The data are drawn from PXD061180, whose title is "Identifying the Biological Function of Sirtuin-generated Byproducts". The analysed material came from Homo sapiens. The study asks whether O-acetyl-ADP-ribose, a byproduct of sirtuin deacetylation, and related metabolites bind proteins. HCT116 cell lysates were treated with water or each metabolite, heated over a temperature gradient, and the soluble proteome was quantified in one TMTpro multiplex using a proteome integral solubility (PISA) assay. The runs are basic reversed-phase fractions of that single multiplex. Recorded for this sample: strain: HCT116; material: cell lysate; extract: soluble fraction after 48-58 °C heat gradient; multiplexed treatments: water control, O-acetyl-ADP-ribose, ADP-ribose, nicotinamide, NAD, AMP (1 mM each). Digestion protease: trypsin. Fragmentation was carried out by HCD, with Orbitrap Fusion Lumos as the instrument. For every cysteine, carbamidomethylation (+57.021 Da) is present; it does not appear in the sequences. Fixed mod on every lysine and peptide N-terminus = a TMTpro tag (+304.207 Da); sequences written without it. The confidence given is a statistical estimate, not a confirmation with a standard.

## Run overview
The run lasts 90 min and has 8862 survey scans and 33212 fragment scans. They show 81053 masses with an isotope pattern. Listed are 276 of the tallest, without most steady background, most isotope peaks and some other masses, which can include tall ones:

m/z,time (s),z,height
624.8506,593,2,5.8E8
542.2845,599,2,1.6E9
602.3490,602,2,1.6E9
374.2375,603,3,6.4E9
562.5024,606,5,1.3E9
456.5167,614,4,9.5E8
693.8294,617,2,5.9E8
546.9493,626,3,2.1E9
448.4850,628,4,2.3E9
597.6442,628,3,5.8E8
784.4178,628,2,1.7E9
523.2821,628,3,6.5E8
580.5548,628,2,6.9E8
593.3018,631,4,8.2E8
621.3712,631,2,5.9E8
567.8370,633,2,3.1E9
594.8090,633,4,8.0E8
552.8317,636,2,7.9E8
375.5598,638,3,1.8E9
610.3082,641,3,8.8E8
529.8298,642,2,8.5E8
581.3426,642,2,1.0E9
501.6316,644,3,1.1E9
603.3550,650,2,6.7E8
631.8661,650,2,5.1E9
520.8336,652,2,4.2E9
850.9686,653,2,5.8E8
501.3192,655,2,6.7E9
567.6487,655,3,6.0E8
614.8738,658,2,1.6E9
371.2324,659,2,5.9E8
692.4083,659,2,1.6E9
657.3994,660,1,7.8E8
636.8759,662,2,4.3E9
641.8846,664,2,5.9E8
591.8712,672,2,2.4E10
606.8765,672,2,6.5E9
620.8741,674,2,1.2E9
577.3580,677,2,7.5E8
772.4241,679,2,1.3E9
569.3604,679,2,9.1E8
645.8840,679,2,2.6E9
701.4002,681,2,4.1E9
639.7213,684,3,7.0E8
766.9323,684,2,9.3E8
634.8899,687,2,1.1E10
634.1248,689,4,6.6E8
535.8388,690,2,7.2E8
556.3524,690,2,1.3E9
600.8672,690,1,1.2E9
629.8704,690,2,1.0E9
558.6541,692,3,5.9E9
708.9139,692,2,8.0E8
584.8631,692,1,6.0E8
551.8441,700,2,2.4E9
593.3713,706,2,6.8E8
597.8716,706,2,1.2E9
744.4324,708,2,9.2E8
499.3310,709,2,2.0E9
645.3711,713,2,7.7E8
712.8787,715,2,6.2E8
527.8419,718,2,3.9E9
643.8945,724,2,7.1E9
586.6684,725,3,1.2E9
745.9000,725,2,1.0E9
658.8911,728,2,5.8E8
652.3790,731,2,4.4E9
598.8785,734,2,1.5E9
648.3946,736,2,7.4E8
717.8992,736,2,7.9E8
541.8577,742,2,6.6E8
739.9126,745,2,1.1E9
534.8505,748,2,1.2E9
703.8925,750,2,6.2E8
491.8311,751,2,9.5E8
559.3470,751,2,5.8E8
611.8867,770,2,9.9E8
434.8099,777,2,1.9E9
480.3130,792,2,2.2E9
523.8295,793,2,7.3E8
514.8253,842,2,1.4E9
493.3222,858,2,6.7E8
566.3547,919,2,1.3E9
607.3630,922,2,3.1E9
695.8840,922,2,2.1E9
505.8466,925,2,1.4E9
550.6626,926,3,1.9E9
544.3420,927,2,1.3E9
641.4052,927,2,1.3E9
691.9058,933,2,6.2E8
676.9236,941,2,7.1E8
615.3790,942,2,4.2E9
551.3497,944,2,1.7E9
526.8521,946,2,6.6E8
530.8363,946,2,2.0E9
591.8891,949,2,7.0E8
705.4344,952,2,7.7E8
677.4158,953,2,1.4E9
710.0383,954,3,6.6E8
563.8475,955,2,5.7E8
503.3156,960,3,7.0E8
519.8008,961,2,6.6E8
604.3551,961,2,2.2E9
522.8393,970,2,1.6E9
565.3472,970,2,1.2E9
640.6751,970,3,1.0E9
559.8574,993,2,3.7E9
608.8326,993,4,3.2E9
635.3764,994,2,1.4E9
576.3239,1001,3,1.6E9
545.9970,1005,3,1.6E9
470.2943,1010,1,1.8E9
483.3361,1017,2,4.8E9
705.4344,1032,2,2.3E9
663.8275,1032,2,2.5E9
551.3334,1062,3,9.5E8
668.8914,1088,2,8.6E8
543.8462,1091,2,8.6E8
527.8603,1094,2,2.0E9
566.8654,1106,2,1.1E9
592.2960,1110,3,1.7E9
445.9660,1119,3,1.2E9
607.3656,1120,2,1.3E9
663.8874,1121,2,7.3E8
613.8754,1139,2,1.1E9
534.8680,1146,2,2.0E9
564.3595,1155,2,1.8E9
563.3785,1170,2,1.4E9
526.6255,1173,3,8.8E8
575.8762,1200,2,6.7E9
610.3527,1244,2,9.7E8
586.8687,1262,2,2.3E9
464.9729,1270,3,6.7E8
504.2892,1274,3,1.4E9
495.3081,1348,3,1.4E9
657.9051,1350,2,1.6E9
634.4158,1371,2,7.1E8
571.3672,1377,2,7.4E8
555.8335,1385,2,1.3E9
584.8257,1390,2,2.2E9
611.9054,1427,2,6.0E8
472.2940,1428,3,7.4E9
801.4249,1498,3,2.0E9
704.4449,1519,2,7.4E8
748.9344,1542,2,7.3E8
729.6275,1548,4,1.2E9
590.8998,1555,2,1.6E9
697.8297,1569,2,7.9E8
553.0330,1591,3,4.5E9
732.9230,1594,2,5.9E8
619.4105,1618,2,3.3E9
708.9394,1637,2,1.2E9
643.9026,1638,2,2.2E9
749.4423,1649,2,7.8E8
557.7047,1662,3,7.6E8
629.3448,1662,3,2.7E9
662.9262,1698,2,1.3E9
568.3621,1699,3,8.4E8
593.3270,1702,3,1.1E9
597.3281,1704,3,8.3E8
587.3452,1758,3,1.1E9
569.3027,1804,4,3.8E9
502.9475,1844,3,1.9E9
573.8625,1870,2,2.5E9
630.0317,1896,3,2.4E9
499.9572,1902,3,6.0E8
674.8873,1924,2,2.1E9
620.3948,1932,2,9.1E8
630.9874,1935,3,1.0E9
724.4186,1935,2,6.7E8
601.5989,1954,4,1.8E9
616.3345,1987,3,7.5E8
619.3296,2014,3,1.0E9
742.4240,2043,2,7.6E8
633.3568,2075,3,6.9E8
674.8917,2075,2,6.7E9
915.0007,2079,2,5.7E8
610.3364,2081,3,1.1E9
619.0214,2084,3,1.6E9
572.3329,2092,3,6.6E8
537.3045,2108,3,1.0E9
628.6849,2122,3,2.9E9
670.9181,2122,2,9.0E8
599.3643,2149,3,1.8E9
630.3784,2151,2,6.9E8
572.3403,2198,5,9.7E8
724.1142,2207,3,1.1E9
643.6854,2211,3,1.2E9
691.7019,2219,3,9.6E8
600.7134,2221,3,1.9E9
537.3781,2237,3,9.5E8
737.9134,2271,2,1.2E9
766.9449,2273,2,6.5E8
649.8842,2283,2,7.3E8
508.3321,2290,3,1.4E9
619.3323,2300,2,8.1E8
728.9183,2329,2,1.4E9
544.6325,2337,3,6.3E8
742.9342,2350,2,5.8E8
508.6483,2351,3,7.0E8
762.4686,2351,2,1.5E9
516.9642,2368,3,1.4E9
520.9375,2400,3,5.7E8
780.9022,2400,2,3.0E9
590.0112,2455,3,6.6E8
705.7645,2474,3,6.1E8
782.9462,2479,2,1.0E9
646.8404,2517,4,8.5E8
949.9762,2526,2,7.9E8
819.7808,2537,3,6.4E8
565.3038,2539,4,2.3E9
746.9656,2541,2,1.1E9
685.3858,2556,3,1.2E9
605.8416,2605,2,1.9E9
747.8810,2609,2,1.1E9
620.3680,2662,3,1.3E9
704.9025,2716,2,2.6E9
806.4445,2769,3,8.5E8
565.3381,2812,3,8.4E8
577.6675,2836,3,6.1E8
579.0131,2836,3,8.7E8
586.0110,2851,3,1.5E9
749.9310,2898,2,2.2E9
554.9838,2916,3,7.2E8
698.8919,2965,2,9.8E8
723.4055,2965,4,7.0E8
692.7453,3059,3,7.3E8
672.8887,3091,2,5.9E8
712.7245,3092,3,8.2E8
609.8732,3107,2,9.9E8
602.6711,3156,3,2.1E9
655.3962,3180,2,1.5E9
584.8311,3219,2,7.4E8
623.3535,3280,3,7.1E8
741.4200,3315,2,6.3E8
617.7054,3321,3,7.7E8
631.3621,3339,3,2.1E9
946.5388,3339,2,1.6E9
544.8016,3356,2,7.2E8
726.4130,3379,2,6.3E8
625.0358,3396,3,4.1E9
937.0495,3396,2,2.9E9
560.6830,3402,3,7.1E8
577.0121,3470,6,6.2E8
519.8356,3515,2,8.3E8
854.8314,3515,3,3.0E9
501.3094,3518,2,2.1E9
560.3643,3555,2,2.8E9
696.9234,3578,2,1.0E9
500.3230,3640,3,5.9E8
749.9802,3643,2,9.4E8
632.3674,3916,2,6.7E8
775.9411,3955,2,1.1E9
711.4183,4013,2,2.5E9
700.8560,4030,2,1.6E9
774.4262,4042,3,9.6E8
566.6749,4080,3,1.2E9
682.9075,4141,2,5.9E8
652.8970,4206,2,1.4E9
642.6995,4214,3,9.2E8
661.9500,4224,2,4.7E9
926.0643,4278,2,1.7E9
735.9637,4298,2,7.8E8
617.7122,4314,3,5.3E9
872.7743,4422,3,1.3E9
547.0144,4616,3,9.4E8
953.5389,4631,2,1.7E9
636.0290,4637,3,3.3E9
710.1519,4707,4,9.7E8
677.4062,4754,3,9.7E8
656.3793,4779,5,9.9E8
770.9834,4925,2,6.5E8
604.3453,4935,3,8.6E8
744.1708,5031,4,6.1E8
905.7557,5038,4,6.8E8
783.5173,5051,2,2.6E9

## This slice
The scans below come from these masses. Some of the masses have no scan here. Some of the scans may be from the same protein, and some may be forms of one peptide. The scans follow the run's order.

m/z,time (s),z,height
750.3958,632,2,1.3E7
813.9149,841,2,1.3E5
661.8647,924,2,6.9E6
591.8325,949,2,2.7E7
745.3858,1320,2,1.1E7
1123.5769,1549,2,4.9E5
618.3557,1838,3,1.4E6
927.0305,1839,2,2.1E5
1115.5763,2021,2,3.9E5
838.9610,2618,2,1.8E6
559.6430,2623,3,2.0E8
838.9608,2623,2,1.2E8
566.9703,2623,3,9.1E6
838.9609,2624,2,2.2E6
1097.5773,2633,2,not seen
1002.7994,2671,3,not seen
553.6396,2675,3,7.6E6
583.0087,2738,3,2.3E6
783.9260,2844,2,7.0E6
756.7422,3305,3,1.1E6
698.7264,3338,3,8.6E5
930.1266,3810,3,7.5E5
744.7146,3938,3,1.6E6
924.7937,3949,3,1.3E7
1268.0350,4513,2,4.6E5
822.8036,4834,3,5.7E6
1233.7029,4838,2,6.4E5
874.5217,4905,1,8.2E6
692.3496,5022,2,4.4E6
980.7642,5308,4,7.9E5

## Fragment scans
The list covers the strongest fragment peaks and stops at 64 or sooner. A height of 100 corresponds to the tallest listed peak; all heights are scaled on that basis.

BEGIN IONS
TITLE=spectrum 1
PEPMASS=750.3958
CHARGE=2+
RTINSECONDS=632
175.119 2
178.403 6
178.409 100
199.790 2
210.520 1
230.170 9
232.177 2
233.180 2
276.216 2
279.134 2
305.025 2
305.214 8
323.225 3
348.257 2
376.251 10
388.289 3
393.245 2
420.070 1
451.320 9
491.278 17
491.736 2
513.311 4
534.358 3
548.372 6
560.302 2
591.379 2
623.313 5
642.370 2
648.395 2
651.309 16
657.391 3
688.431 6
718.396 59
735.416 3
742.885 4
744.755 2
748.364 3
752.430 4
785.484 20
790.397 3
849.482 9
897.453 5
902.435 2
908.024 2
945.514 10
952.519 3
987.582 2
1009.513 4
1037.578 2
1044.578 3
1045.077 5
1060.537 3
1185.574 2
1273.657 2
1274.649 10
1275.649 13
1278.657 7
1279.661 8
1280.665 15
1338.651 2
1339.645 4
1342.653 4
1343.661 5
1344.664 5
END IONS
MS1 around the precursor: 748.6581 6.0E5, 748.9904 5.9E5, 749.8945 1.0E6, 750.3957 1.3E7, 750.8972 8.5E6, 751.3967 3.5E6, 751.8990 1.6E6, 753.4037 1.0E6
Annotated peaks: 451.320 (y1); 752.430 (y4); 849.482 (y5); 1009.513 (y6); 376.251 (b1); 491.278 (b2); 651.309 (b3); 748.364 (b4); 902.435 (b6); 534.358 (y2-CH4SO); 591.379 (y3-CH4SO); 688.431 (y4-CH4SO); 785.484 (y5-CH4SO); 945.514 (y6-CH4SO); 1060.537 (y7-CH4SO); 348.257 (a1); 623.313 (a3); 718.396 (parent-CH4SO²⁺); 305.214 (cleaved tag)
Likeliest peptide: ADCPPGM[+15.9949]K (confidence 99%)

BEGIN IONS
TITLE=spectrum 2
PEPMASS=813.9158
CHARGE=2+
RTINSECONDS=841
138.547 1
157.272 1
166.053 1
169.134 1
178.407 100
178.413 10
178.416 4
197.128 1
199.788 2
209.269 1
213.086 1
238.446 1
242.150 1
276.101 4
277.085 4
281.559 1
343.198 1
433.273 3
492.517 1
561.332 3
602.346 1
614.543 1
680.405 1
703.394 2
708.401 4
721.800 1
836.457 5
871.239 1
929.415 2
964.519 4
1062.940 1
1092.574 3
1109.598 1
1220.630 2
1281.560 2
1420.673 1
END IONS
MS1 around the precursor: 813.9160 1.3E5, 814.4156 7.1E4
Annotated peaks: 166.053 (y1); 433.273 (b1); 561.332 (b2); 708.401 (b3); 836.457 (b4); 964.519 (b5); 1092.574 (b6); 1220.630 (b7); 276.101 (y2-H2O); 277.085 (y2-NH3); 343.198 (y3-CH4SO); 680.405 (a3)
Likeliest peptide: QQFQQQQLQM[+15.9949] (confidence 99%)

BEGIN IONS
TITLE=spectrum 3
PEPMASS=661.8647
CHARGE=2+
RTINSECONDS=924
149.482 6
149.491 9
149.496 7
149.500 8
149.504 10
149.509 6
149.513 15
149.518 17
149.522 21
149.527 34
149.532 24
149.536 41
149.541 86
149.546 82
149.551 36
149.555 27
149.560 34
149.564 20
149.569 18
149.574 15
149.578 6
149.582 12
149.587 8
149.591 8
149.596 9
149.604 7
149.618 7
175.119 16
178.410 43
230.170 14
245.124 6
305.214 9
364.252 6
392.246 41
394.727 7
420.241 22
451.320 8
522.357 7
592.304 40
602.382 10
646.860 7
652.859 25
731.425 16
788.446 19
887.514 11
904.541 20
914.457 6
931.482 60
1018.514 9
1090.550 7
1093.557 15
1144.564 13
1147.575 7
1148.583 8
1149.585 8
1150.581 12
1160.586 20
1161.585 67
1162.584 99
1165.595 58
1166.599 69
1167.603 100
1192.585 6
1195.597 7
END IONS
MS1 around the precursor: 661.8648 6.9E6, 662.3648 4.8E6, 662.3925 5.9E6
Annotated peaks: 175.119 (y1); 592.304 (y6); 931.482 (y9); 392.246 (b1); 602.382 (b3); 731.425 (b4); 788.446 (b5); 887.514 (b6); 245.124 (y2-NH3); 914.457 (y9-NH3); 364.252 (a1); 652.859 (parent-H2O²⁺); 305.214 (cleaved tag)
Likeliest peptide: SPLEGVSSSR (confidence 99%)

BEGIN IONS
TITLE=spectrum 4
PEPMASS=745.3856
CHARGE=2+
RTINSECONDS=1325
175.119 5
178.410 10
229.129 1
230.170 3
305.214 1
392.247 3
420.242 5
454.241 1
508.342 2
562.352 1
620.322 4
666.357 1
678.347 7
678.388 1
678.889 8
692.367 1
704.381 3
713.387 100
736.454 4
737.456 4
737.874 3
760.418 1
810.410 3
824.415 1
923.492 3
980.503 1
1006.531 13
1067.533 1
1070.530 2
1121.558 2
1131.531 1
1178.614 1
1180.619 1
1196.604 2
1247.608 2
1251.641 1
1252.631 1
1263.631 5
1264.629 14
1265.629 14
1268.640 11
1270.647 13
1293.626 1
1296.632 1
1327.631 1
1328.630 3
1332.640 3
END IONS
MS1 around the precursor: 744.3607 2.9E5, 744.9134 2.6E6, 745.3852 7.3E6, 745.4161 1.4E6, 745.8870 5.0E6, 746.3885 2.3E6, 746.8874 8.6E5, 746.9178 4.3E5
Annotated peaks: 175.119 (y1); 666.357 (y6); 810.410 (y8); 923.492 (y9); 1070.530 (y10); 420.242 (b1); 824.415 (b5); 1131.531 (b8); 229.129 (y2-NH3); 1006.531 (y10-CH4SO); 760.418 (b5-CH4SO); 980.503 (b7-CH4SO); 1067.533 (b8-CH4SO); 1180.619 (b9-CH4SO); 392.247 (a1); 713.387 (parent-CH4SO²⁺); 305.214 (cleaved tag)
Likeliest peptide: DM[+15.9949]LGSYGSLAR (confidence 90%)

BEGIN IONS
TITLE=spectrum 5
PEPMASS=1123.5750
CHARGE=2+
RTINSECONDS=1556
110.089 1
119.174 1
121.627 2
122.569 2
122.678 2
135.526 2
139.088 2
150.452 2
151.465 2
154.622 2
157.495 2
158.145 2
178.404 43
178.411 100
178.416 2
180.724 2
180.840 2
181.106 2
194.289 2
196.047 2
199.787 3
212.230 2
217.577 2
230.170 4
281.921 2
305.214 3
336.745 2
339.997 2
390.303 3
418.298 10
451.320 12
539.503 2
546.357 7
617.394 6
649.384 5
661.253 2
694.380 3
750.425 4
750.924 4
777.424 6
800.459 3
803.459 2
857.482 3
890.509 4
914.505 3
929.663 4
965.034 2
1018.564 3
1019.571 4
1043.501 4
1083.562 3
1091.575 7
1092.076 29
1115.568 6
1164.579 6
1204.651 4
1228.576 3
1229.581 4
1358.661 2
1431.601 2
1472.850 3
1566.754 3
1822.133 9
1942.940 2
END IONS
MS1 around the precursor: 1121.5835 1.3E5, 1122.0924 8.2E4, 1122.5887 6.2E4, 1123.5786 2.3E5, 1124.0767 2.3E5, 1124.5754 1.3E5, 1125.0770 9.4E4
Annotated peaks: 451.320 (y1); 1043.501 (y7); 1228.576 (y9); 418.298 (b1); 546.357 (b2); 617.394 (b3); 777.424 (b4); 890.509 (b5); 1018.564 (b6); 649.384 (y3-CH4SO); 1164.579 (y9-CH4SO); 390.303 (a1); 1091.575 (parent-CH4SO²⁺); 305.214 (cleaved tag); 1229.581 (y9 isotope)
Likeliest peptide: LQACLQGQSGADM[+15.9949]DK (confidence 99%)

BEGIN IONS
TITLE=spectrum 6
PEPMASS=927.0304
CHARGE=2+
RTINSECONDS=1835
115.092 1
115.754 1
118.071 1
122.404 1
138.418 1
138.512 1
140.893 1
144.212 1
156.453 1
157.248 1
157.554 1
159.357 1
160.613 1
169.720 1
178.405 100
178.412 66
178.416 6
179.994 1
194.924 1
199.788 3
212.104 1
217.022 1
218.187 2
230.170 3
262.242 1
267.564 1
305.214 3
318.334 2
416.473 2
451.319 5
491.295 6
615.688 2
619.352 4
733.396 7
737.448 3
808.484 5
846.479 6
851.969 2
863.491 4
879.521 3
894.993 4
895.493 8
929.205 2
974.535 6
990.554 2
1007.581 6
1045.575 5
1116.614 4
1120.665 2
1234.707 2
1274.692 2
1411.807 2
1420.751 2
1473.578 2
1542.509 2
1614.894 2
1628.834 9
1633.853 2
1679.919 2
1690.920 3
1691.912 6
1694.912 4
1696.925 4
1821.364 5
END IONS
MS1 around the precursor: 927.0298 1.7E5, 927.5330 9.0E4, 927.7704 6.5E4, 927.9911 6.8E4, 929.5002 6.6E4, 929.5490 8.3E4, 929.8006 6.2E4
Annotated peaks: 451.319 (y1); 737.448 (y4); 808.484 (y5); 879.521 (y6); 1007.581 (y7); 1120.665 (y8); 1234.707 (y9); 491.295 (b1); 619.352 (b2); 733.396 (b3); 846.479 (b4); 974.535 (b5); 1045.575 (b6); 1116.614 (b7); 1274.692 (b9); 990.554 (y7-NH3); 305.214 (cleaved tag)
Likeliest peptide: WQNIQAAGTQK (confidence 99%)

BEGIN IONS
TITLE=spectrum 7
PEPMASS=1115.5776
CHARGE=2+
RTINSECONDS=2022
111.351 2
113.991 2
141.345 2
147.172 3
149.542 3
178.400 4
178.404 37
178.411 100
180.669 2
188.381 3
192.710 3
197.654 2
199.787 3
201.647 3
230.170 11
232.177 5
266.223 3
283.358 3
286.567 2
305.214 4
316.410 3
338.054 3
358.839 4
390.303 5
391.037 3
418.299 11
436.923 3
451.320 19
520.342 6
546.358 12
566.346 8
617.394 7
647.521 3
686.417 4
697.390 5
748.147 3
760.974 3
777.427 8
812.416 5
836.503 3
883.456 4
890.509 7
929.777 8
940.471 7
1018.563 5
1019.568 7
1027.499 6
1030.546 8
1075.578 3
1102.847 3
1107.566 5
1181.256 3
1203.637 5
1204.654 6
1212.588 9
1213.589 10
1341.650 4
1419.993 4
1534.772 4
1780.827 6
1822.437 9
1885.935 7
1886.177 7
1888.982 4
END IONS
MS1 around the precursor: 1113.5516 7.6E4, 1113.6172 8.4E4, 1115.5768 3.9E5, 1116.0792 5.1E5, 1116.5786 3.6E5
Relative to scan 5, the neutral mass is about 15.99 Da lighter. Recurring here: that scan's b1, b2, b3, b4, b5, b6 and y1. Shifted by that mass: that scan's y7 to 1027.499, y9 to 1212.588.
Annotated peaks: 451.320 (y1); 566.346 (y2); 697.390 (y3); 812.416 (y4); 883.456 (y5); 940.471 (y6); 1027.499 (y7); 1212.588 (y9); 418.299 (b1); 546.358 (b2); 617.394 (b3); 777.427 (b4); 890.509 (b5); 1018.563 (b6); 1075.578 (b7); 1203.637 (b8); 390.303 (a1); 305.214 (cleaved tag); 1213.589 (y9 isotope)
Likeliest peptide: LQACLQGQSGADMDK (confidence 99%)

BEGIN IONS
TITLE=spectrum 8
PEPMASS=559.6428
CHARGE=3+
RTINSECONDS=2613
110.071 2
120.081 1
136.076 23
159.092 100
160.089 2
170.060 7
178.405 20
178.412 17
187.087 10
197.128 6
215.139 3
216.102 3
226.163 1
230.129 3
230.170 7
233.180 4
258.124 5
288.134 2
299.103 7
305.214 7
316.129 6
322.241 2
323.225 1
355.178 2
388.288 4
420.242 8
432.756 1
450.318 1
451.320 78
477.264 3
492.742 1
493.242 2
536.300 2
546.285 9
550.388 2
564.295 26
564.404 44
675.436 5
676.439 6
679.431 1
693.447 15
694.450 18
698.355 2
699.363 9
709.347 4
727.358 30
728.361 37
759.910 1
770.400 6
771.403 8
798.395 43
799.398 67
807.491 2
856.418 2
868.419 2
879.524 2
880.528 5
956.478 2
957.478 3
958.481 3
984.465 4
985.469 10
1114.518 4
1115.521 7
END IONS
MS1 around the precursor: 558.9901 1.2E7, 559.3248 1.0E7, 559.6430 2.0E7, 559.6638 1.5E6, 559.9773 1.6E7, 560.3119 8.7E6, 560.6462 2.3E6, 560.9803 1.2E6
Annotated peaks: 451.320 (y1); 226.163 (y1²⁺); 564.404 (y2); 693.447 (y3); 879.524 (y4); 420.242 (b1); 477.264 (b2); 564.295 (b3); 727.358 (b4); 798.395 (b5); 675.436 (y3-H2O); 546.285 (b3-H2O); 709.347 (b4-H2O); 536.300 (a3); 699.363 (a4); 770.400 (a5); 230.129 (int. AW-CO); 258.124 (int. AW); 288.134 (int. WE-CO); 316.129 (int. WE); 136.076 (Y immonium); 159.092 (W immonium); 305.214 (cleaved tag)
Likeliest peptide: DGSYAWEIK (confidence 99%)

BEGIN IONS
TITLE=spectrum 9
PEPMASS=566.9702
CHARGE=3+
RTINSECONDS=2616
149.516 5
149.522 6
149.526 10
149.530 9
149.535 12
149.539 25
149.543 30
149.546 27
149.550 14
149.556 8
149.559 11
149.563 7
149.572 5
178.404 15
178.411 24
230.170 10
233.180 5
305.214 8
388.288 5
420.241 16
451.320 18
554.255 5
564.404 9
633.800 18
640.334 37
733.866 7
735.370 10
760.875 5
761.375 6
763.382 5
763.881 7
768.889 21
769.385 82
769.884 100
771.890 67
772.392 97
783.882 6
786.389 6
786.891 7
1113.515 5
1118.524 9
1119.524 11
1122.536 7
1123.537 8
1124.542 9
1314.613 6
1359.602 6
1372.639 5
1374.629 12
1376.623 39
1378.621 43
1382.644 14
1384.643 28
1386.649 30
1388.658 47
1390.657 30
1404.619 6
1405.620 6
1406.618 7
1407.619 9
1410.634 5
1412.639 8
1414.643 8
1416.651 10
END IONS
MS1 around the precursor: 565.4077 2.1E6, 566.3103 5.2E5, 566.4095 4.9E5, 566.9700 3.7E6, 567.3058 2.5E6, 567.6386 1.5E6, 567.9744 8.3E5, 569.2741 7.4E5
Annotated peaks: no ion series assigned
Likeliest peptide: no confident match

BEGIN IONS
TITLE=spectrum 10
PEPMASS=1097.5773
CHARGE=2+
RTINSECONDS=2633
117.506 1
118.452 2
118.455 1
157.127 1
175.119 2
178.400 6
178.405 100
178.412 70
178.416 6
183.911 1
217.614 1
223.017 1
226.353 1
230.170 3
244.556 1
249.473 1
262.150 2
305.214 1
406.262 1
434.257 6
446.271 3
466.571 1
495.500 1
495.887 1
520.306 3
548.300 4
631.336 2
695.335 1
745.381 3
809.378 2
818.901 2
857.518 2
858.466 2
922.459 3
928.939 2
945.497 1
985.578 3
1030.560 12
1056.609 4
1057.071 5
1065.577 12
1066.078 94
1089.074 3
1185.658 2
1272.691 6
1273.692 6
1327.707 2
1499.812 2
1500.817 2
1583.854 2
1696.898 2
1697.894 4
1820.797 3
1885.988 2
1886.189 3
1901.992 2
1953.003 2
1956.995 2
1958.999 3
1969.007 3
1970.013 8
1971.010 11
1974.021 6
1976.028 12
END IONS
Annotated peaks: 175.119 (y1); 262.150 (y2); 446.271 (y4); 857.518 (y8); 985.578 (y9); 1056.609 (y10); 1185.658 (y11); 1272.691 (y12); 1499.812 (y14); 434.257 (b1); 548.300 (b2); 695.335 (b3); 809.378 (b4); 922.459 (b5); 1696.898 (y16-CH4SO); 631.336 (b3-CH4SO); 745.381 (b4-CH4SO); 858.466 (b5-CH4SO); 945.497 (b6-CH4SO); 406.262 (a1); 520.306 (a2); 1065.577 (parent-CH4SO²⁺); 305.214 (cleaved tag); 1273.692 (y12 isotope); 1500.817 (y14 isotope); 1697.894 (y16-CH4SO isotope)
Likeliest peptide: ENM[+15.9949]NLSEAQVQALALSR (confidence 90%)

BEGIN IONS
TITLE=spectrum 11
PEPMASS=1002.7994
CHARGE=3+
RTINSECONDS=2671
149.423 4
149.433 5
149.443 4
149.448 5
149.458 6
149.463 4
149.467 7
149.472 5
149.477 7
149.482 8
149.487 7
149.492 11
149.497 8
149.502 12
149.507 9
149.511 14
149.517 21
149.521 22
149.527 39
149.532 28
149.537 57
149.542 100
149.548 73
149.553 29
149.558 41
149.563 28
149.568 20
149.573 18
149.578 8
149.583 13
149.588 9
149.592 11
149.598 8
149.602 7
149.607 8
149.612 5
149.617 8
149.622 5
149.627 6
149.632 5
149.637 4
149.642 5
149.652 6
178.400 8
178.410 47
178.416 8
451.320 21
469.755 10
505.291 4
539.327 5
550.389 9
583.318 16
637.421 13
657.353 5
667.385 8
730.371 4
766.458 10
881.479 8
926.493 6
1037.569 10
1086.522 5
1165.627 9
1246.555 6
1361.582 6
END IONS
Annotated peaks: 451.320 (y1); 550.389 (y2); 637.421 (y3); 926.493 (y5); 1086.522 (y6); 1246.555 (y7); 1361.582 (y8); 539.327 (b2); 667.385 (b3); 766.458 (b4); 881.479 (b5); 469.755 (b6²⁺); 1037.569 (b7); 1165.627 (b8); 583.318 (b8²⁺); 730.371 (b10²⁺)
Likeliest peptide: PHQVDGVQFM[+15.9949]WDCCCESVK (confidence 98%)

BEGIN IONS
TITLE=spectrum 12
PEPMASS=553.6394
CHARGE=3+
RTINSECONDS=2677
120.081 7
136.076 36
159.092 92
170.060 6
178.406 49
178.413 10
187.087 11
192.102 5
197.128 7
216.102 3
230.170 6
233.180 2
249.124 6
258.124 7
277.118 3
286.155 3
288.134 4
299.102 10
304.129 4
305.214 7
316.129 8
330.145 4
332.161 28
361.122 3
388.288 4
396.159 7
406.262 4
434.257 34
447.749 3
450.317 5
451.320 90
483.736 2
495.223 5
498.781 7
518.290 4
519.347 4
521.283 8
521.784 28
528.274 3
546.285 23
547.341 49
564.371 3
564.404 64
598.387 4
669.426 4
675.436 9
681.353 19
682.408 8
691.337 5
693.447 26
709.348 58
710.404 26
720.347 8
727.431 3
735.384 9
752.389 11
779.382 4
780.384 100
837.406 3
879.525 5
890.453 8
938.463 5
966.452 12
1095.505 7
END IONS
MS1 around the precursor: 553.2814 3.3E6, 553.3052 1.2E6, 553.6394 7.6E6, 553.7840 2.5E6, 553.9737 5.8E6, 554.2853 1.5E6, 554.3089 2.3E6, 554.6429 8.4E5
Relative to scan 8, the neutral mass is about 18.01 Da lighter. The peaks in common include that scan's y1, y2, y3 and y4. Shifted by that mass: scan 8's b3 to 546.285, b4 to 709.348, b5 to 780.384.
Annotated peaks: 451.320 (y1); 564.404 (y2); 693.447 (y3); 879.525 (y4); 546.285 (b3); 709.348 (b4); 780.384 (b5); 1095.505 (b7); 675.436 (y3-H2O); 528.274 (b3-H2O); 691.337 (b4-H2O); 518.290 (a3); 681.353 (a4); 752.389 (a5); 258.124 (int. AW); 288.134 (int. WE-CO); 316.129 (int. WE); 136.076 (Y immonium); 159.092 (W immonium); 305.214 (cleaved tag)
Likeliest peptide: D[-18.0106]GSYAWEIK (confidence 55%) or DGS[-18.0106]YAWEIK (confidence 35%)

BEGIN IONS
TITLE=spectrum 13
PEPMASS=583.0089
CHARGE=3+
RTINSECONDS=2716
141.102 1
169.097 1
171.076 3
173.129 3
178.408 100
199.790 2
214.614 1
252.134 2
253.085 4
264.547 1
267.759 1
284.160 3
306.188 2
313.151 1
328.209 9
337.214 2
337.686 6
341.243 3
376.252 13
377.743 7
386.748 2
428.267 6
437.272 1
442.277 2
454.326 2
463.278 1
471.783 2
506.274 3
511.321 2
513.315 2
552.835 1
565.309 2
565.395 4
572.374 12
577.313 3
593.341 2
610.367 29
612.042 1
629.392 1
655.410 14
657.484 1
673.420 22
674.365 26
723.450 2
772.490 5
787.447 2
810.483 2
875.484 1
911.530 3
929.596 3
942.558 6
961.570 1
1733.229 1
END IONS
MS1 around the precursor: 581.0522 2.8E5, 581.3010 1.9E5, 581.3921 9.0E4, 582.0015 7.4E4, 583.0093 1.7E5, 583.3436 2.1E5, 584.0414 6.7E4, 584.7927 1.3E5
Annotated peaks: no ion series assigned
Likeliest peptide: unidentified

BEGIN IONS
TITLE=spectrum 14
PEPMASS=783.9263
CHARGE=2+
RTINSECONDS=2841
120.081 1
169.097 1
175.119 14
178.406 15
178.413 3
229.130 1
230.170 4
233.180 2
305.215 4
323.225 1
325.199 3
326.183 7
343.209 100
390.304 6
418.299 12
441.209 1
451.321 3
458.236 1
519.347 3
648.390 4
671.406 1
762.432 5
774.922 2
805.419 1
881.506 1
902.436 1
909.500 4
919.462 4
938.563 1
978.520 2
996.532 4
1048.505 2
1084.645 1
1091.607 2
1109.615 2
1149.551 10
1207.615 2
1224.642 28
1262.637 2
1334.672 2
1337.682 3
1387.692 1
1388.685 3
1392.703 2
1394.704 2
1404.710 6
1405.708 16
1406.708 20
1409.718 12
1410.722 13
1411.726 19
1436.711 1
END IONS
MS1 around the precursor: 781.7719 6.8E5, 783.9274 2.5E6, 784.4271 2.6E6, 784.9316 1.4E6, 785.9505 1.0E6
Annotated peaks: 175.119 (y1); 343.209 (y3); 458.236 (y4); 805.419 (y7); 919.462 (y8); 1048.505 (y9); 1149.551 (y10); 418.299 (b1); 519.347 (b2); 648.390 (b3); 762.432 (b4); 909.500 (b5); 996.532 (b6); 1109.615 (b7); 1224.642 (b8); 229.130 (y2-NH3); 325.199 (y3-H2O); 326.183 (y3-NH3); 441.209 (y4-NH3); 902.436 (y8-NH3); 978.520 (b6-H2O); 1091.607 (b7-H2O); 1207.615 (b8-NH3); 390.304 (a1); 881.506 (a5); 774.922 (parent-H2O²⁺); 169.097 (int. PA); 120.081 (F immonium); 305.215 (cleaved tag)
Likeliest peptide: ITENFSIDPAR (confidence 99%)

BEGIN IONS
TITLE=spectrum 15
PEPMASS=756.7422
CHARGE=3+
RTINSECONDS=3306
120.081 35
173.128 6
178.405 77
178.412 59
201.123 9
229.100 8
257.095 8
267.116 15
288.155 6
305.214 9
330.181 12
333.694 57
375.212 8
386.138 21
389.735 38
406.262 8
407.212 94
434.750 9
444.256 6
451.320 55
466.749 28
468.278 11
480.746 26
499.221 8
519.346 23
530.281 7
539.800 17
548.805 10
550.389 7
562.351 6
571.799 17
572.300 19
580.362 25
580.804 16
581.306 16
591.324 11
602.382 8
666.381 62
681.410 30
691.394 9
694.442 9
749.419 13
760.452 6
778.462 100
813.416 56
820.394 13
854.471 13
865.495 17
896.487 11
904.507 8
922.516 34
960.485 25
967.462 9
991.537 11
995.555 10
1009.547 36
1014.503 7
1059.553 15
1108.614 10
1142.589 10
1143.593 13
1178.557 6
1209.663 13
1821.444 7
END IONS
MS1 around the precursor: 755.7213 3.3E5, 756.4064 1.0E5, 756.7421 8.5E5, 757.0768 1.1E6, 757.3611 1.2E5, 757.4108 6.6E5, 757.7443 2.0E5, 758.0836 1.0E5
Annotated peaks: 451.320 (y1); 580.362 (y2); 681.410 (y3); 778.462 (y4); 389.735 (y4²⁺); 865.495 (y5); 922.516 (y6); 1009.547 (y7); 1108.614 (y8); 1209.663 (y9); 406.262 (b1); 519.346 (b2); 666.381 (b3); 813.416 (b4); 960.485 (b5); 1059.553 (b6); 562.351 (y2-H2O); 760.452 (y4-H2O); 904.507 (y6-H2O); 991.537 (y7-H2O); 602.382 (b3-CH4SO); 749.419 (b4-CH4SO); 896.487 (b5-CH4SO); 995.555 (b6-CH4SO); 1142.589 (b7-H2O); 173.128 (int. VT-CO); 201.123 (int. VT); 288.155 (int. TVS); 120.081 (F immonium); 305.214 (cleaved tag); 1143.593 (b7-H2O isotope)
Likeliest peptide: TLM[+15.9949]M[+15.9949]FVTVSGSPTEK (confidence 99%)

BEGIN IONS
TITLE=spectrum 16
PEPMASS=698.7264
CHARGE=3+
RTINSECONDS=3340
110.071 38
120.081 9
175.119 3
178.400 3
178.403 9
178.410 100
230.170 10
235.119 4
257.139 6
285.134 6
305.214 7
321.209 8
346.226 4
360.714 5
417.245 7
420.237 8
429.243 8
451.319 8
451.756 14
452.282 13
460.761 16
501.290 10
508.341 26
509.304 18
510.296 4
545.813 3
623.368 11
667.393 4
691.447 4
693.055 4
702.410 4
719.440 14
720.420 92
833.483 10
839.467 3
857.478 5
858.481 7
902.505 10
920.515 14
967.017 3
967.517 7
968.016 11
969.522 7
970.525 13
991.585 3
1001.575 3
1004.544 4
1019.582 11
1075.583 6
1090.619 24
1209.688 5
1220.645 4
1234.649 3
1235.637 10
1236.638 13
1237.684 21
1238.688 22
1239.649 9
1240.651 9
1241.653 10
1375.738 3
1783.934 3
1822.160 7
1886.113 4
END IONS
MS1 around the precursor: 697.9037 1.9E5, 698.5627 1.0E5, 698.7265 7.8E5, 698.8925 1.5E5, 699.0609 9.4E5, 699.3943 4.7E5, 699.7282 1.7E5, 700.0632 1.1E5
Annotated peaks: 451.319 (y1); 508.341 (y2); 623.368 (y3); 720.420 (y4); 360.714 (y4²⁺); 857.478 (y5); 429.243 (y5²⁺); 1004.544 (y6); 1075.583 (y7); 1375.738 (y10); 452.282 (b1); 509.304 (b2); 719.440 (b4); 833.483 (b5); 920.515 (b6); 1019.582 (b7); 1090.619 (b8); 1237.684 (b9); 702.410 (y4-H2O); 839.467 (y5-H2O); 420.237 (y5-H2O²⁺); 902.505 (b6-H2O); 1001.575 (b7-H2O); 691.447 (a4); 991.585 (a7); 1209.688 (a9); 693.055 (parent-NH3³⁺); 235.119 (int. HP); 257.139 (int. FH-CO); 285.134 (int. FH); 110.071 (H immonium); 120.081 (F immonium); 305.214 (cleaved tag); 1238.688 (b9 isotope)
Likeliest peptide: FGPINSVAFHPDGK (confidence 99%)

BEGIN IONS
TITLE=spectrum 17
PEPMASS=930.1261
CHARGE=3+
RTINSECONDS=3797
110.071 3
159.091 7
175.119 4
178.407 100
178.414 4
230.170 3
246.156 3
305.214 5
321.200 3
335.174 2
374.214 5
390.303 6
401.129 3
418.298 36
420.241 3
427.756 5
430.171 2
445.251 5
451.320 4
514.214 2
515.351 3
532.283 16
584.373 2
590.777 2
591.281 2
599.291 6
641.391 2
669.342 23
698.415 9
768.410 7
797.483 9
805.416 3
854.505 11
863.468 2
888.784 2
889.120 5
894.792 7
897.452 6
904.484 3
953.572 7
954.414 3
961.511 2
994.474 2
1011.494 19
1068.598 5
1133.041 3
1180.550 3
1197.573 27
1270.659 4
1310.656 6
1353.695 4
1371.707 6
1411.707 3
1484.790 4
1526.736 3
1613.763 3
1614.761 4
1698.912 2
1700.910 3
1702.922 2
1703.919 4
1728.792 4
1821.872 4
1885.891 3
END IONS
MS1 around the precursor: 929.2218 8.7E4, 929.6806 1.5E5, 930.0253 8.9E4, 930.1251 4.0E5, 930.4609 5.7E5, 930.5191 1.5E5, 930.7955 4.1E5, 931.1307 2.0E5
Annotated peaks: 175.119 (y1); 246.156 (y2); 374.214 (y4); 445.251 (y5); 532.283 (y6); 669.342 (y7); 335.174 (y7²⁺); 768.410 (y8); 897.452 (y9); 1011.494 (y10); 1197.573 (y11); 599.291 (y11²⁺); 1310.656 (y12); 1411.707 (y13); 1526.736 (y14); 1613.763 (y15); 1728.792 (y16); 418.298 (b1); 805.416 (b5); 904.484 (b6); 961.511 (b7); 994.474 (y10-NH3); 1180.550 (y11-NH3); 590.777 (y11-NH3²⁺); 390.303 (a1); 430.171 (int. WNE); 110.071 (H immonium); 159.091 (W immonium); 305.214 (cleaved tag); 591.281 (y11-NH3²⁺ isotope); 1614.761 (y15 isotope)
Likeliest peptide: LP[+15.9949]CGGVGVDSDTIWNEVHSAGAAR (confidence 45%) or anything else (confidence 55%)

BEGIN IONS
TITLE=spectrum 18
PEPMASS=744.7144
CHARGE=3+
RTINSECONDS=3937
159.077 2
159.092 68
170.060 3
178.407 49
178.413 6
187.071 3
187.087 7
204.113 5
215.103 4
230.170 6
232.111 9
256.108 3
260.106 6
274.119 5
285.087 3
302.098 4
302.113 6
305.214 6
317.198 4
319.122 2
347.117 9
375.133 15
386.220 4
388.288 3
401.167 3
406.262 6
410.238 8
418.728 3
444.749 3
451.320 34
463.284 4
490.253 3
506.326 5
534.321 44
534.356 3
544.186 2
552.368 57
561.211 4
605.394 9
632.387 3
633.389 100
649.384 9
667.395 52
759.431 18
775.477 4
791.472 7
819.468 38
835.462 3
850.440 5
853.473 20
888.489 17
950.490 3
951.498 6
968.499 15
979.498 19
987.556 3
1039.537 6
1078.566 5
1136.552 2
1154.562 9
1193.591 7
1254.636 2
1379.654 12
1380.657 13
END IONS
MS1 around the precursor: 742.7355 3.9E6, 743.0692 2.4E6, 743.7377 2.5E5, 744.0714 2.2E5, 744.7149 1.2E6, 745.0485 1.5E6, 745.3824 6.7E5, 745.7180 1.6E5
Annotated peaks: 451.320 (y1); 552.368 (y2); 667.395 (y3); 853.473 (y4); 968.499 (y5); 1039.537 (y6); 1154.562 (y7); 406.262 (b1); 463.284 (b2); 534.321 (b3); 633.389 (b4); 819.468 (b5); 979.498 (b6); 1078.566 (b7); 1193.591 (b8); 1379.654 (b10); 534.356 (y2-H2O); 649.384 (y3-H2O); 835.462 (y4-H2O); 418.728 (y4-NH3²⁺); 950.490 (y5-H2O); 1136.552 (y7-H2O); 506.326 (a3); 605.394 (a4); 791.472 (a5); 951.498 (a6); 159.077 (int. DA-CO); 187.071 (int. DA); 215.103 (int. VD); 232.111 (int. CV-CO); 260.106 (int. CV); 274.119 (int. DW-CO); 302.098 (int. DAD); 302.113 (int. DW); 319.122 (int. WC-CO); 347.117 (int. WC); 375.133 (int. CVD); 401.167 (int. VDAD); 561.211 (int. WCVD); 159.092 (W immonium); 305.214 (cleaved tag); 1380.657 (b10 isotope)
Likeliest peptide: TGAVWCVDADWDTK (confidence 99%)

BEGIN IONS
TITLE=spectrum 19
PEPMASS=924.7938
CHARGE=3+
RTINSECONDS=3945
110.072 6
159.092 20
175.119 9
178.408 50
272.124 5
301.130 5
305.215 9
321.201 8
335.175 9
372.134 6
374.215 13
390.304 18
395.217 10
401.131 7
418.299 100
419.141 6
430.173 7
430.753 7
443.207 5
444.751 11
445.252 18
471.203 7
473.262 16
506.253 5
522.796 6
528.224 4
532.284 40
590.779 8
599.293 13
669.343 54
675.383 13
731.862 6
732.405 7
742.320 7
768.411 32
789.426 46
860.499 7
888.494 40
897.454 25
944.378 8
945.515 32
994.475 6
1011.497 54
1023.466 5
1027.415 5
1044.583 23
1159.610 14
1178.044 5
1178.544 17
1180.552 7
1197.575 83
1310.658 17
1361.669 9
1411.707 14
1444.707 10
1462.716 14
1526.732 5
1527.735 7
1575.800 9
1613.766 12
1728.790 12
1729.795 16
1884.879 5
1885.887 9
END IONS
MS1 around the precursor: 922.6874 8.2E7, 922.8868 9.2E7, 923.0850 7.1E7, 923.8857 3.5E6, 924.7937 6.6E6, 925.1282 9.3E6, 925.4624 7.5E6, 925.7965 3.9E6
Annotated peaks: 175.119 (y1); 374.215 (y4); 445.252 (y5); 532.284 (y6); 669.343 (y7); 335.175 (y7²⁺); 768.411 (y8); 897.454 (y9); 1011.497 (y10); 506.253 (y10²⁺); 1197.575 (y11); 599.293 (y11²⁺); 1310.658 (y12); 1411.707 (y13); 1526.732 (y14); 1613.766 (y15); 1728.790 (y16); 1884.879 (y18); 1178.044 (y23²⁺); 418.299 (b1); 675.383 (b3); 732.405 (b4); 789.426 (b5); 888.494 (b6); 945.515 (b7); 1044.583 (b8); 1159.610 (b9); 1361.669 (b11); 1462.716 (b12); 1575.800 (b13); 994.475 (y10-NH3); 1180.552 (y11-NH3); 590.779 (y11-NH3²⁺); 1444.707 (b12-H2O); 390.304 (a1); 860.499 (a6); 272.124 (int. GVD); 301.130 (int. WN); 372.134 (int. PCGG); 419.141 (int. DSDT); 430.173 (int. WNE); 471.203 (int. PCGGV); 528.224 (int. PCGGVG); 110.072 (H immonium); 159.092 (W immonium); 305.215 (cleaved tag); 1527.735 (y14 isotope); 1729.795 (y16 isotope); 1885.887 (y18 isotope)
Likeliest peptide: LPCGGVGVDSDTIWNEVHSAGAAR (confidence 99%)

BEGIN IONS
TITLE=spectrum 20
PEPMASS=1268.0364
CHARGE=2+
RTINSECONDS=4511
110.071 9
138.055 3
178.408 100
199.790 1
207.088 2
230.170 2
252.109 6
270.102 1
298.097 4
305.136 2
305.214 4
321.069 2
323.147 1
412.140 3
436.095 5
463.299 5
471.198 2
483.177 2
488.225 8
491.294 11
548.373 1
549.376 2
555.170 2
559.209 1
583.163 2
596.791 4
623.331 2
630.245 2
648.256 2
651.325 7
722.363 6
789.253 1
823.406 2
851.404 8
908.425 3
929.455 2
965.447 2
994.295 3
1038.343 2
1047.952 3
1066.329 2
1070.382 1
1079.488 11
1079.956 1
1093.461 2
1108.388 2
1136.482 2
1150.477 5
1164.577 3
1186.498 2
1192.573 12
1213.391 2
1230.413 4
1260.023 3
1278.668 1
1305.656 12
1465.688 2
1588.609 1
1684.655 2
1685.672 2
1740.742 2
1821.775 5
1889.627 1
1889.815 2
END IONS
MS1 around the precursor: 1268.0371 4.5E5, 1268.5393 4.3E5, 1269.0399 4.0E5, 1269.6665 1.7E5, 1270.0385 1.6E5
Annotated peaks: 488.225 (y4); 648.256 (y5); 1070.382 (y8); 1230.413 (y9); 1684.655 (y14); 491.294 (b1); 651.325 (b2); 722.363 (b3); 851.404 (b4); 908.425 (b5); 965.447 (b6); 1079.488 (b7); 1192.573 (b8); 1305.656 (b9); 1465.688 (b10); 1740.742 (b12); 471.198 (y4-NH3); 1213.391 (y9-NH3); 463.299 (a1); 623.331 (a2); 823.406 (a4); 1164.577 (a8); 323.147 (int. HNA); 412.140 (int. CHN); 436.095 (int. CCD); 483.177 (int. CHNA); 559.209 (int. FCHN); 583.163 (int. CCDF); 110.071 (H immonium); 305.214 (cleaved tag); 1685.672 (y14 isotope)
Likeliest peptide: WCAEGGNLICCDFCHNAF (confidence 99%)

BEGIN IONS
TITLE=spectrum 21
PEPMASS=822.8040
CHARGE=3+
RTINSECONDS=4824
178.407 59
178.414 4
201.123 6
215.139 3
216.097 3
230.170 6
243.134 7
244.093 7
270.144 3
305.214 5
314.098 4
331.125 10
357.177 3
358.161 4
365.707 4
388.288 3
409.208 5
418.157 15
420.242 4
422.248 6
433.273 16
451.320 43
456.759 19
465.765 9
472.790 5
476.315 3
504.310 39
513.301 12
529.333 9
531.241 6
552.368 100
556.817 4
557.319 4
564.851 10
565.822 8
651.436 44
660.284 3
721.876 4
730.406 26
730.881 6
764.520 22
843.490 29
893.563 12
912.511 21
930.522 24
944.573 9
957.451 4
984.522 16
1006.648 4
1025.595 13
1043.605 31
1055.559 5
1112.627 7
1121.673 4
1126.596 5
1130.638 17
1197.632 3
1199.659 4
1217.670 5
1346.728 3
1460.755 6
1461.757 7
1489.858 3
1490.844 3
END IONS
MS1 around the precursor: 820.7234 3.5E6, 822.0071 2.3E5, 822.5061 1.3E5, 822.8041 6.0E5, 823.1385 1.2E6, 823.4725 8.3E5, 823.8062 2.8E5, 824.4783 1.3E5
Annotated peaks: 451.320 (y1); 552.368 (y2); 651.436 (y3); 764.520 (y4); 893.563 (y5); 1006.648 (y6); 1121.673 (y7); 433.273 (b1); 504.310 (b2); 730.406 (b4); 843.490 (b5); 930.522 (b6); 1043.605 (b7); 1130.638 (b8); 1217.670 (b9); 1460.755 (b11); 912.511 (b6-H2O); 1025.595 (b7-H2O); 1112.627 (b8-H2O); 1199.659 (b9-H2O); 476.315 (a2); 201.123 (int. LS); 215.139 (int. EL-CO); 216.097 (int. SQ); 243.134 (int. EL); 244.093 (int. QD); 331.125 (int. SQD); 357.177 (int. QDL); 358.161 (int. DLE); 418.157 (int. SSQD); 305.214 (cleaved tag); 1461.757 (b11 isotope)
Likeliest peptide: QAPELSLSSQDLELVTK (confidence 99%)

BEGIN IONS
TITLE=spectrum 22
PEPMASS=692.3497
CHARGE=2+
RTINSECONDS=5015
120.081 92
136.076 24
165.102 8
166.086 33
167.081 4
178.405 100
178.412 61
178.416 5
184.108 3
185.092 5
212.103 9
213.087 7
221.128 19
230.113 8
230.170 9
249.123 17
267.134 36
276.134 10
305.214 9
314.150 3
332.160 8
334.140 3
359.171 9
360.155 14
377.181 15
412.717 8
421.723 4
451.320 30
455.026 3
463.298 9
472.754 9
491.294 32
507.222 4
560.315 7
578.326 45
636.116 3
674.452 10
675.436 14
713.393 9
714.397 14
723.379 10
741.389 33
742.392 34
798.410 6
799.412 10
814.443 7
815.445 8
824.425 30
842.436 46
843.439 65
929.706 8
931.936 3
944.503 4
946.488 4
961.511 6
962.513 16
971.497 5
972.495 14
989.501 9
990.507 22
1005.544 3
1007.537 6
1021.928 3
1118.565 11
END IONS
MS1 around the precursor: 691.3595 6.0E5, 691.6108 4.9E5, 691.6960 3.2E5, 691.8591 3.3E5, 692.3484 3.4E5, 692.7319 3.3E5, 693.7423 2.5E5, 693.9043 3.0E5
Annotated peaks: 166.086 (y1); 267.134 (y2); 491.294 (b1); 578.326 (b2); 741.389 (b3); 842.436 (b4); 989.501 (b5); 249.123 (y2-H2O); 377.181 (y3-H2O); 560.315 (b2-H2O); 723.379 (b3-H2O); 824.425 (b4-H2O); 971.497 (b5-H2O); 463.298 (a1); 713.393 (a3); 814.443 (a4); 961.511 (a5); 212.103 (int. QT-H2O); 230.113 (int. QT); 276.134 (int. FQ); 120.081 (F immonium); 136.076 (Y immonium); 305.214 (cleaved tag)
Likeliest peptide: WSYTFQTF (confidence 99%)

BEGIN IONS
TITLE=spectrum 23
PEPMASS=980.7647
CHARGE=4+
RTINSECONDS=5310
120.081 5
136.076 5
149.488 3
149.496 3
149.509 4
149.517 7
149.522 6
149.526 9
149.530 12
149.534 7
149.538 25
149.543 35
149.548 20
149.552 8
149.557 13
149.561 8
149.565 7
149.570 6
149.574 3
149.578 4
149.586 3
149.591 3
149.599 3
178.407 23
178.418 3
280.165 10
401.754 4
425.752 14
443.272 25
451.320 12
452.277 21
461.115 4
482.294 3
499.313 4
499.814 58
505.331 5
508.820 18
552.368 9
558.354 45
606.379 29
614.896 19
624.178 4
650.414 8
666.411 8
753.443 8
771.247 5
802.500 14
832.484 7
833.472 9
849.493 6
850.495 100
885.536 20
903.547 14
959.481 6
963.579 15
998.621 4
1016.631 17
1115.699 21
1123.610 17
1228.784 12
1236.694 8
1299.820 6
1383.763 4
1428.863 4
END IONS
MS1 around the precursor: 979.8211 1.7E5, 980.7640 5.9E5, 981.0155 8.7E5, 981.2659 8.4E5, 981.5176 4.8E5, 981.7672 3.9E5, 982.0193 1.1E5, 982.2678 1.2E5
Annotated peaks: 451.320 (y1); 552.368 (y2); 666.411 (y3); 753.443 (y4); 850.495 (y5); 425.752 (y5²⁺); 963.579 (y6); 482.294 (y6²⁺); 1123.610 (y7); 1236.694 (y8); 1383.763 (y9); 505.331 (b2); 606.379 (b3); 802.500 (b5); 903.547 (b6); 1016.631 (b7); 1115.699 (b8); 1228.784 (b9); 1299.820 (b10); 1428.863 (b11); 832.484 (y5-H2O); 833.472 (y5-NH3); 885.536 (b6-H2O); 998.621 (b7-H2O); 461.115 (int. DDDD); 120.081 (F immonium); 136.076 (Y immonium)
Likeliest peptide: SLTPVTLVLAEDGTIVDDDDYFLCLPSNTK (confidence 99%)

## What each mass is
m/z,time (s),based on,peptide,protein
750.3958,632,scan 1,ADCPPGM[+15.9949]K,FHIP2A
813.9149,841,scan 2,QQFQQQQLQM[+15.9949],HDAC4
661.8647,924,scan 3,SPLEGVSSSR,DGUOK
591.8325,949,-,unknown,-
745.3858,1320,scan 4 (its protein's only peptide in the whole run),DM[+15.9949]LGSYGSLAR,PSMB4 (rests on one peptide)
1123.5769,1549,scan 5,LQACLQGQSGADM[+15.9949]DK,BARGIN (or a close relative)
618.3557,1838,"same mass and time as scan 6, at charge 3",WQNIQAAGTQK,DGUOK
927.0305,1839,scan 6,WQNIQAAGTQK,DGUOK
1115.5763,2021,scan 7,LQACLQGQSGADMDK,BARGIN (or a close relative)
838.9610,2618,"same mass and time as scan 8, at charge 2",DGSYAWEIK,MESD
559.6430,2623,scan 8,DGSYAWEIK,MESD
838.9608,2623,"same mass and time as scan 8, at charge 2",DGSYAWEIK,MESD
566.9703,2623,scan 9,unknown,-
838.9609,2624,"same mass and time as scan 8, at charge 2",DGSYAWEIK,MESD
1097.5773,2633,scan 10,ENM[+15.9949]NLSEAQVQALALSR,ATRX
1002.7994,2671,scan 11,PHQVDGVQFM[+15.9949]WDCCCESVK,ATRX
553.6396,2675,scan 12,D[-18.0106]GSYAWEIK (site uncertain),MESD
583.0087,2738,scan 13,unknown,-
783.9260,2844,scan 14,ITENFSIDPAR,BARGIN (or a close relative)
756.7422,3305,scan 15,TLM[+15.9949]M[+15.9949]FVTVSGSPTEK,MESD
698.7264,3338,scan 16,FGPINSVAFHPDGK,EIF3I
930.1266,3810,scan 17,LP[+15.9949]CGGVGVDSDTIWNEVHSAGAAR (only a guess),"HDAC4, if the peptide is right"
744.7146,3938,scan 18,TGAVWCVDADWDTK,EIF3I
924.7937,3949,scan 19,LPCGGVGVDSDTIWNEVHSAGAAR,HDAC4
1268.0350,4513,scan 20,WCAEGGNLICCDFCHNAF,ATRX
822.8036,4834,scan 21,QAPELSLSSQDLELVTK,DFFA
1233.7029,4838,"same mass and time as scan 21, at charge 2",QAPELSLSSQDLELVTK,DFFA
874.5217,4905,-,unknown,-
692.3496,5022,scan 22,WSYTFQTF,DGUOK
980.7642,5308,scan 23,SLTPVTLVLAEDGTIVDDDDYFLCLPSNTK,DFFA

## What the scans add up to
- Scans 2 and 19: 2 peptides of Histone deacetylase 4 (HDAC4, P56524). These scans cover residues 495-504 and 749-772 of its 1084 residues. Scan 17 may belong here too.
- Scans 3, 6 and 22: 3 peptides of Deoxyguanosine kinase, mitochondrial (DGUOK, Q16854). These scans cover residues 21-30, 75-85 and 106-113 of its 277 residues.
- Scans 5, 7 and 14: 2 peptides of Bargin (BARGIN, Q6ZT62). These scans cover residues 61-75 and 603-613 of its 677 residues. Each could also come from a close relative.
- Scans 8, 12 and 15: 2 peptides of LRP chaperone MESD (MESD, Q14696). These scans cover residues 113-127 and 163-171 of its 234 residues.
- Scans 10, 11 and 20: 3 peptides of Transcriptional regulator ATRX (ATRX, P46100). These scans cover residues 222-239, 1562-1580 and 2360-2376 of its 2492 residues.
- Scans 16 and 18: 2 peptides of Eukaryotic translation initiation factor 3 subunit I (EIF3I, Q13347). These scans cover residues 52-65 and 285-298 of its 325 residues.
- Scans 21 and 23: 2 peptides of DNA fragmentation factor subunit alpha (DFFA, O00273). These scans cover residues 55-84 and 249-265 of its 331 residues.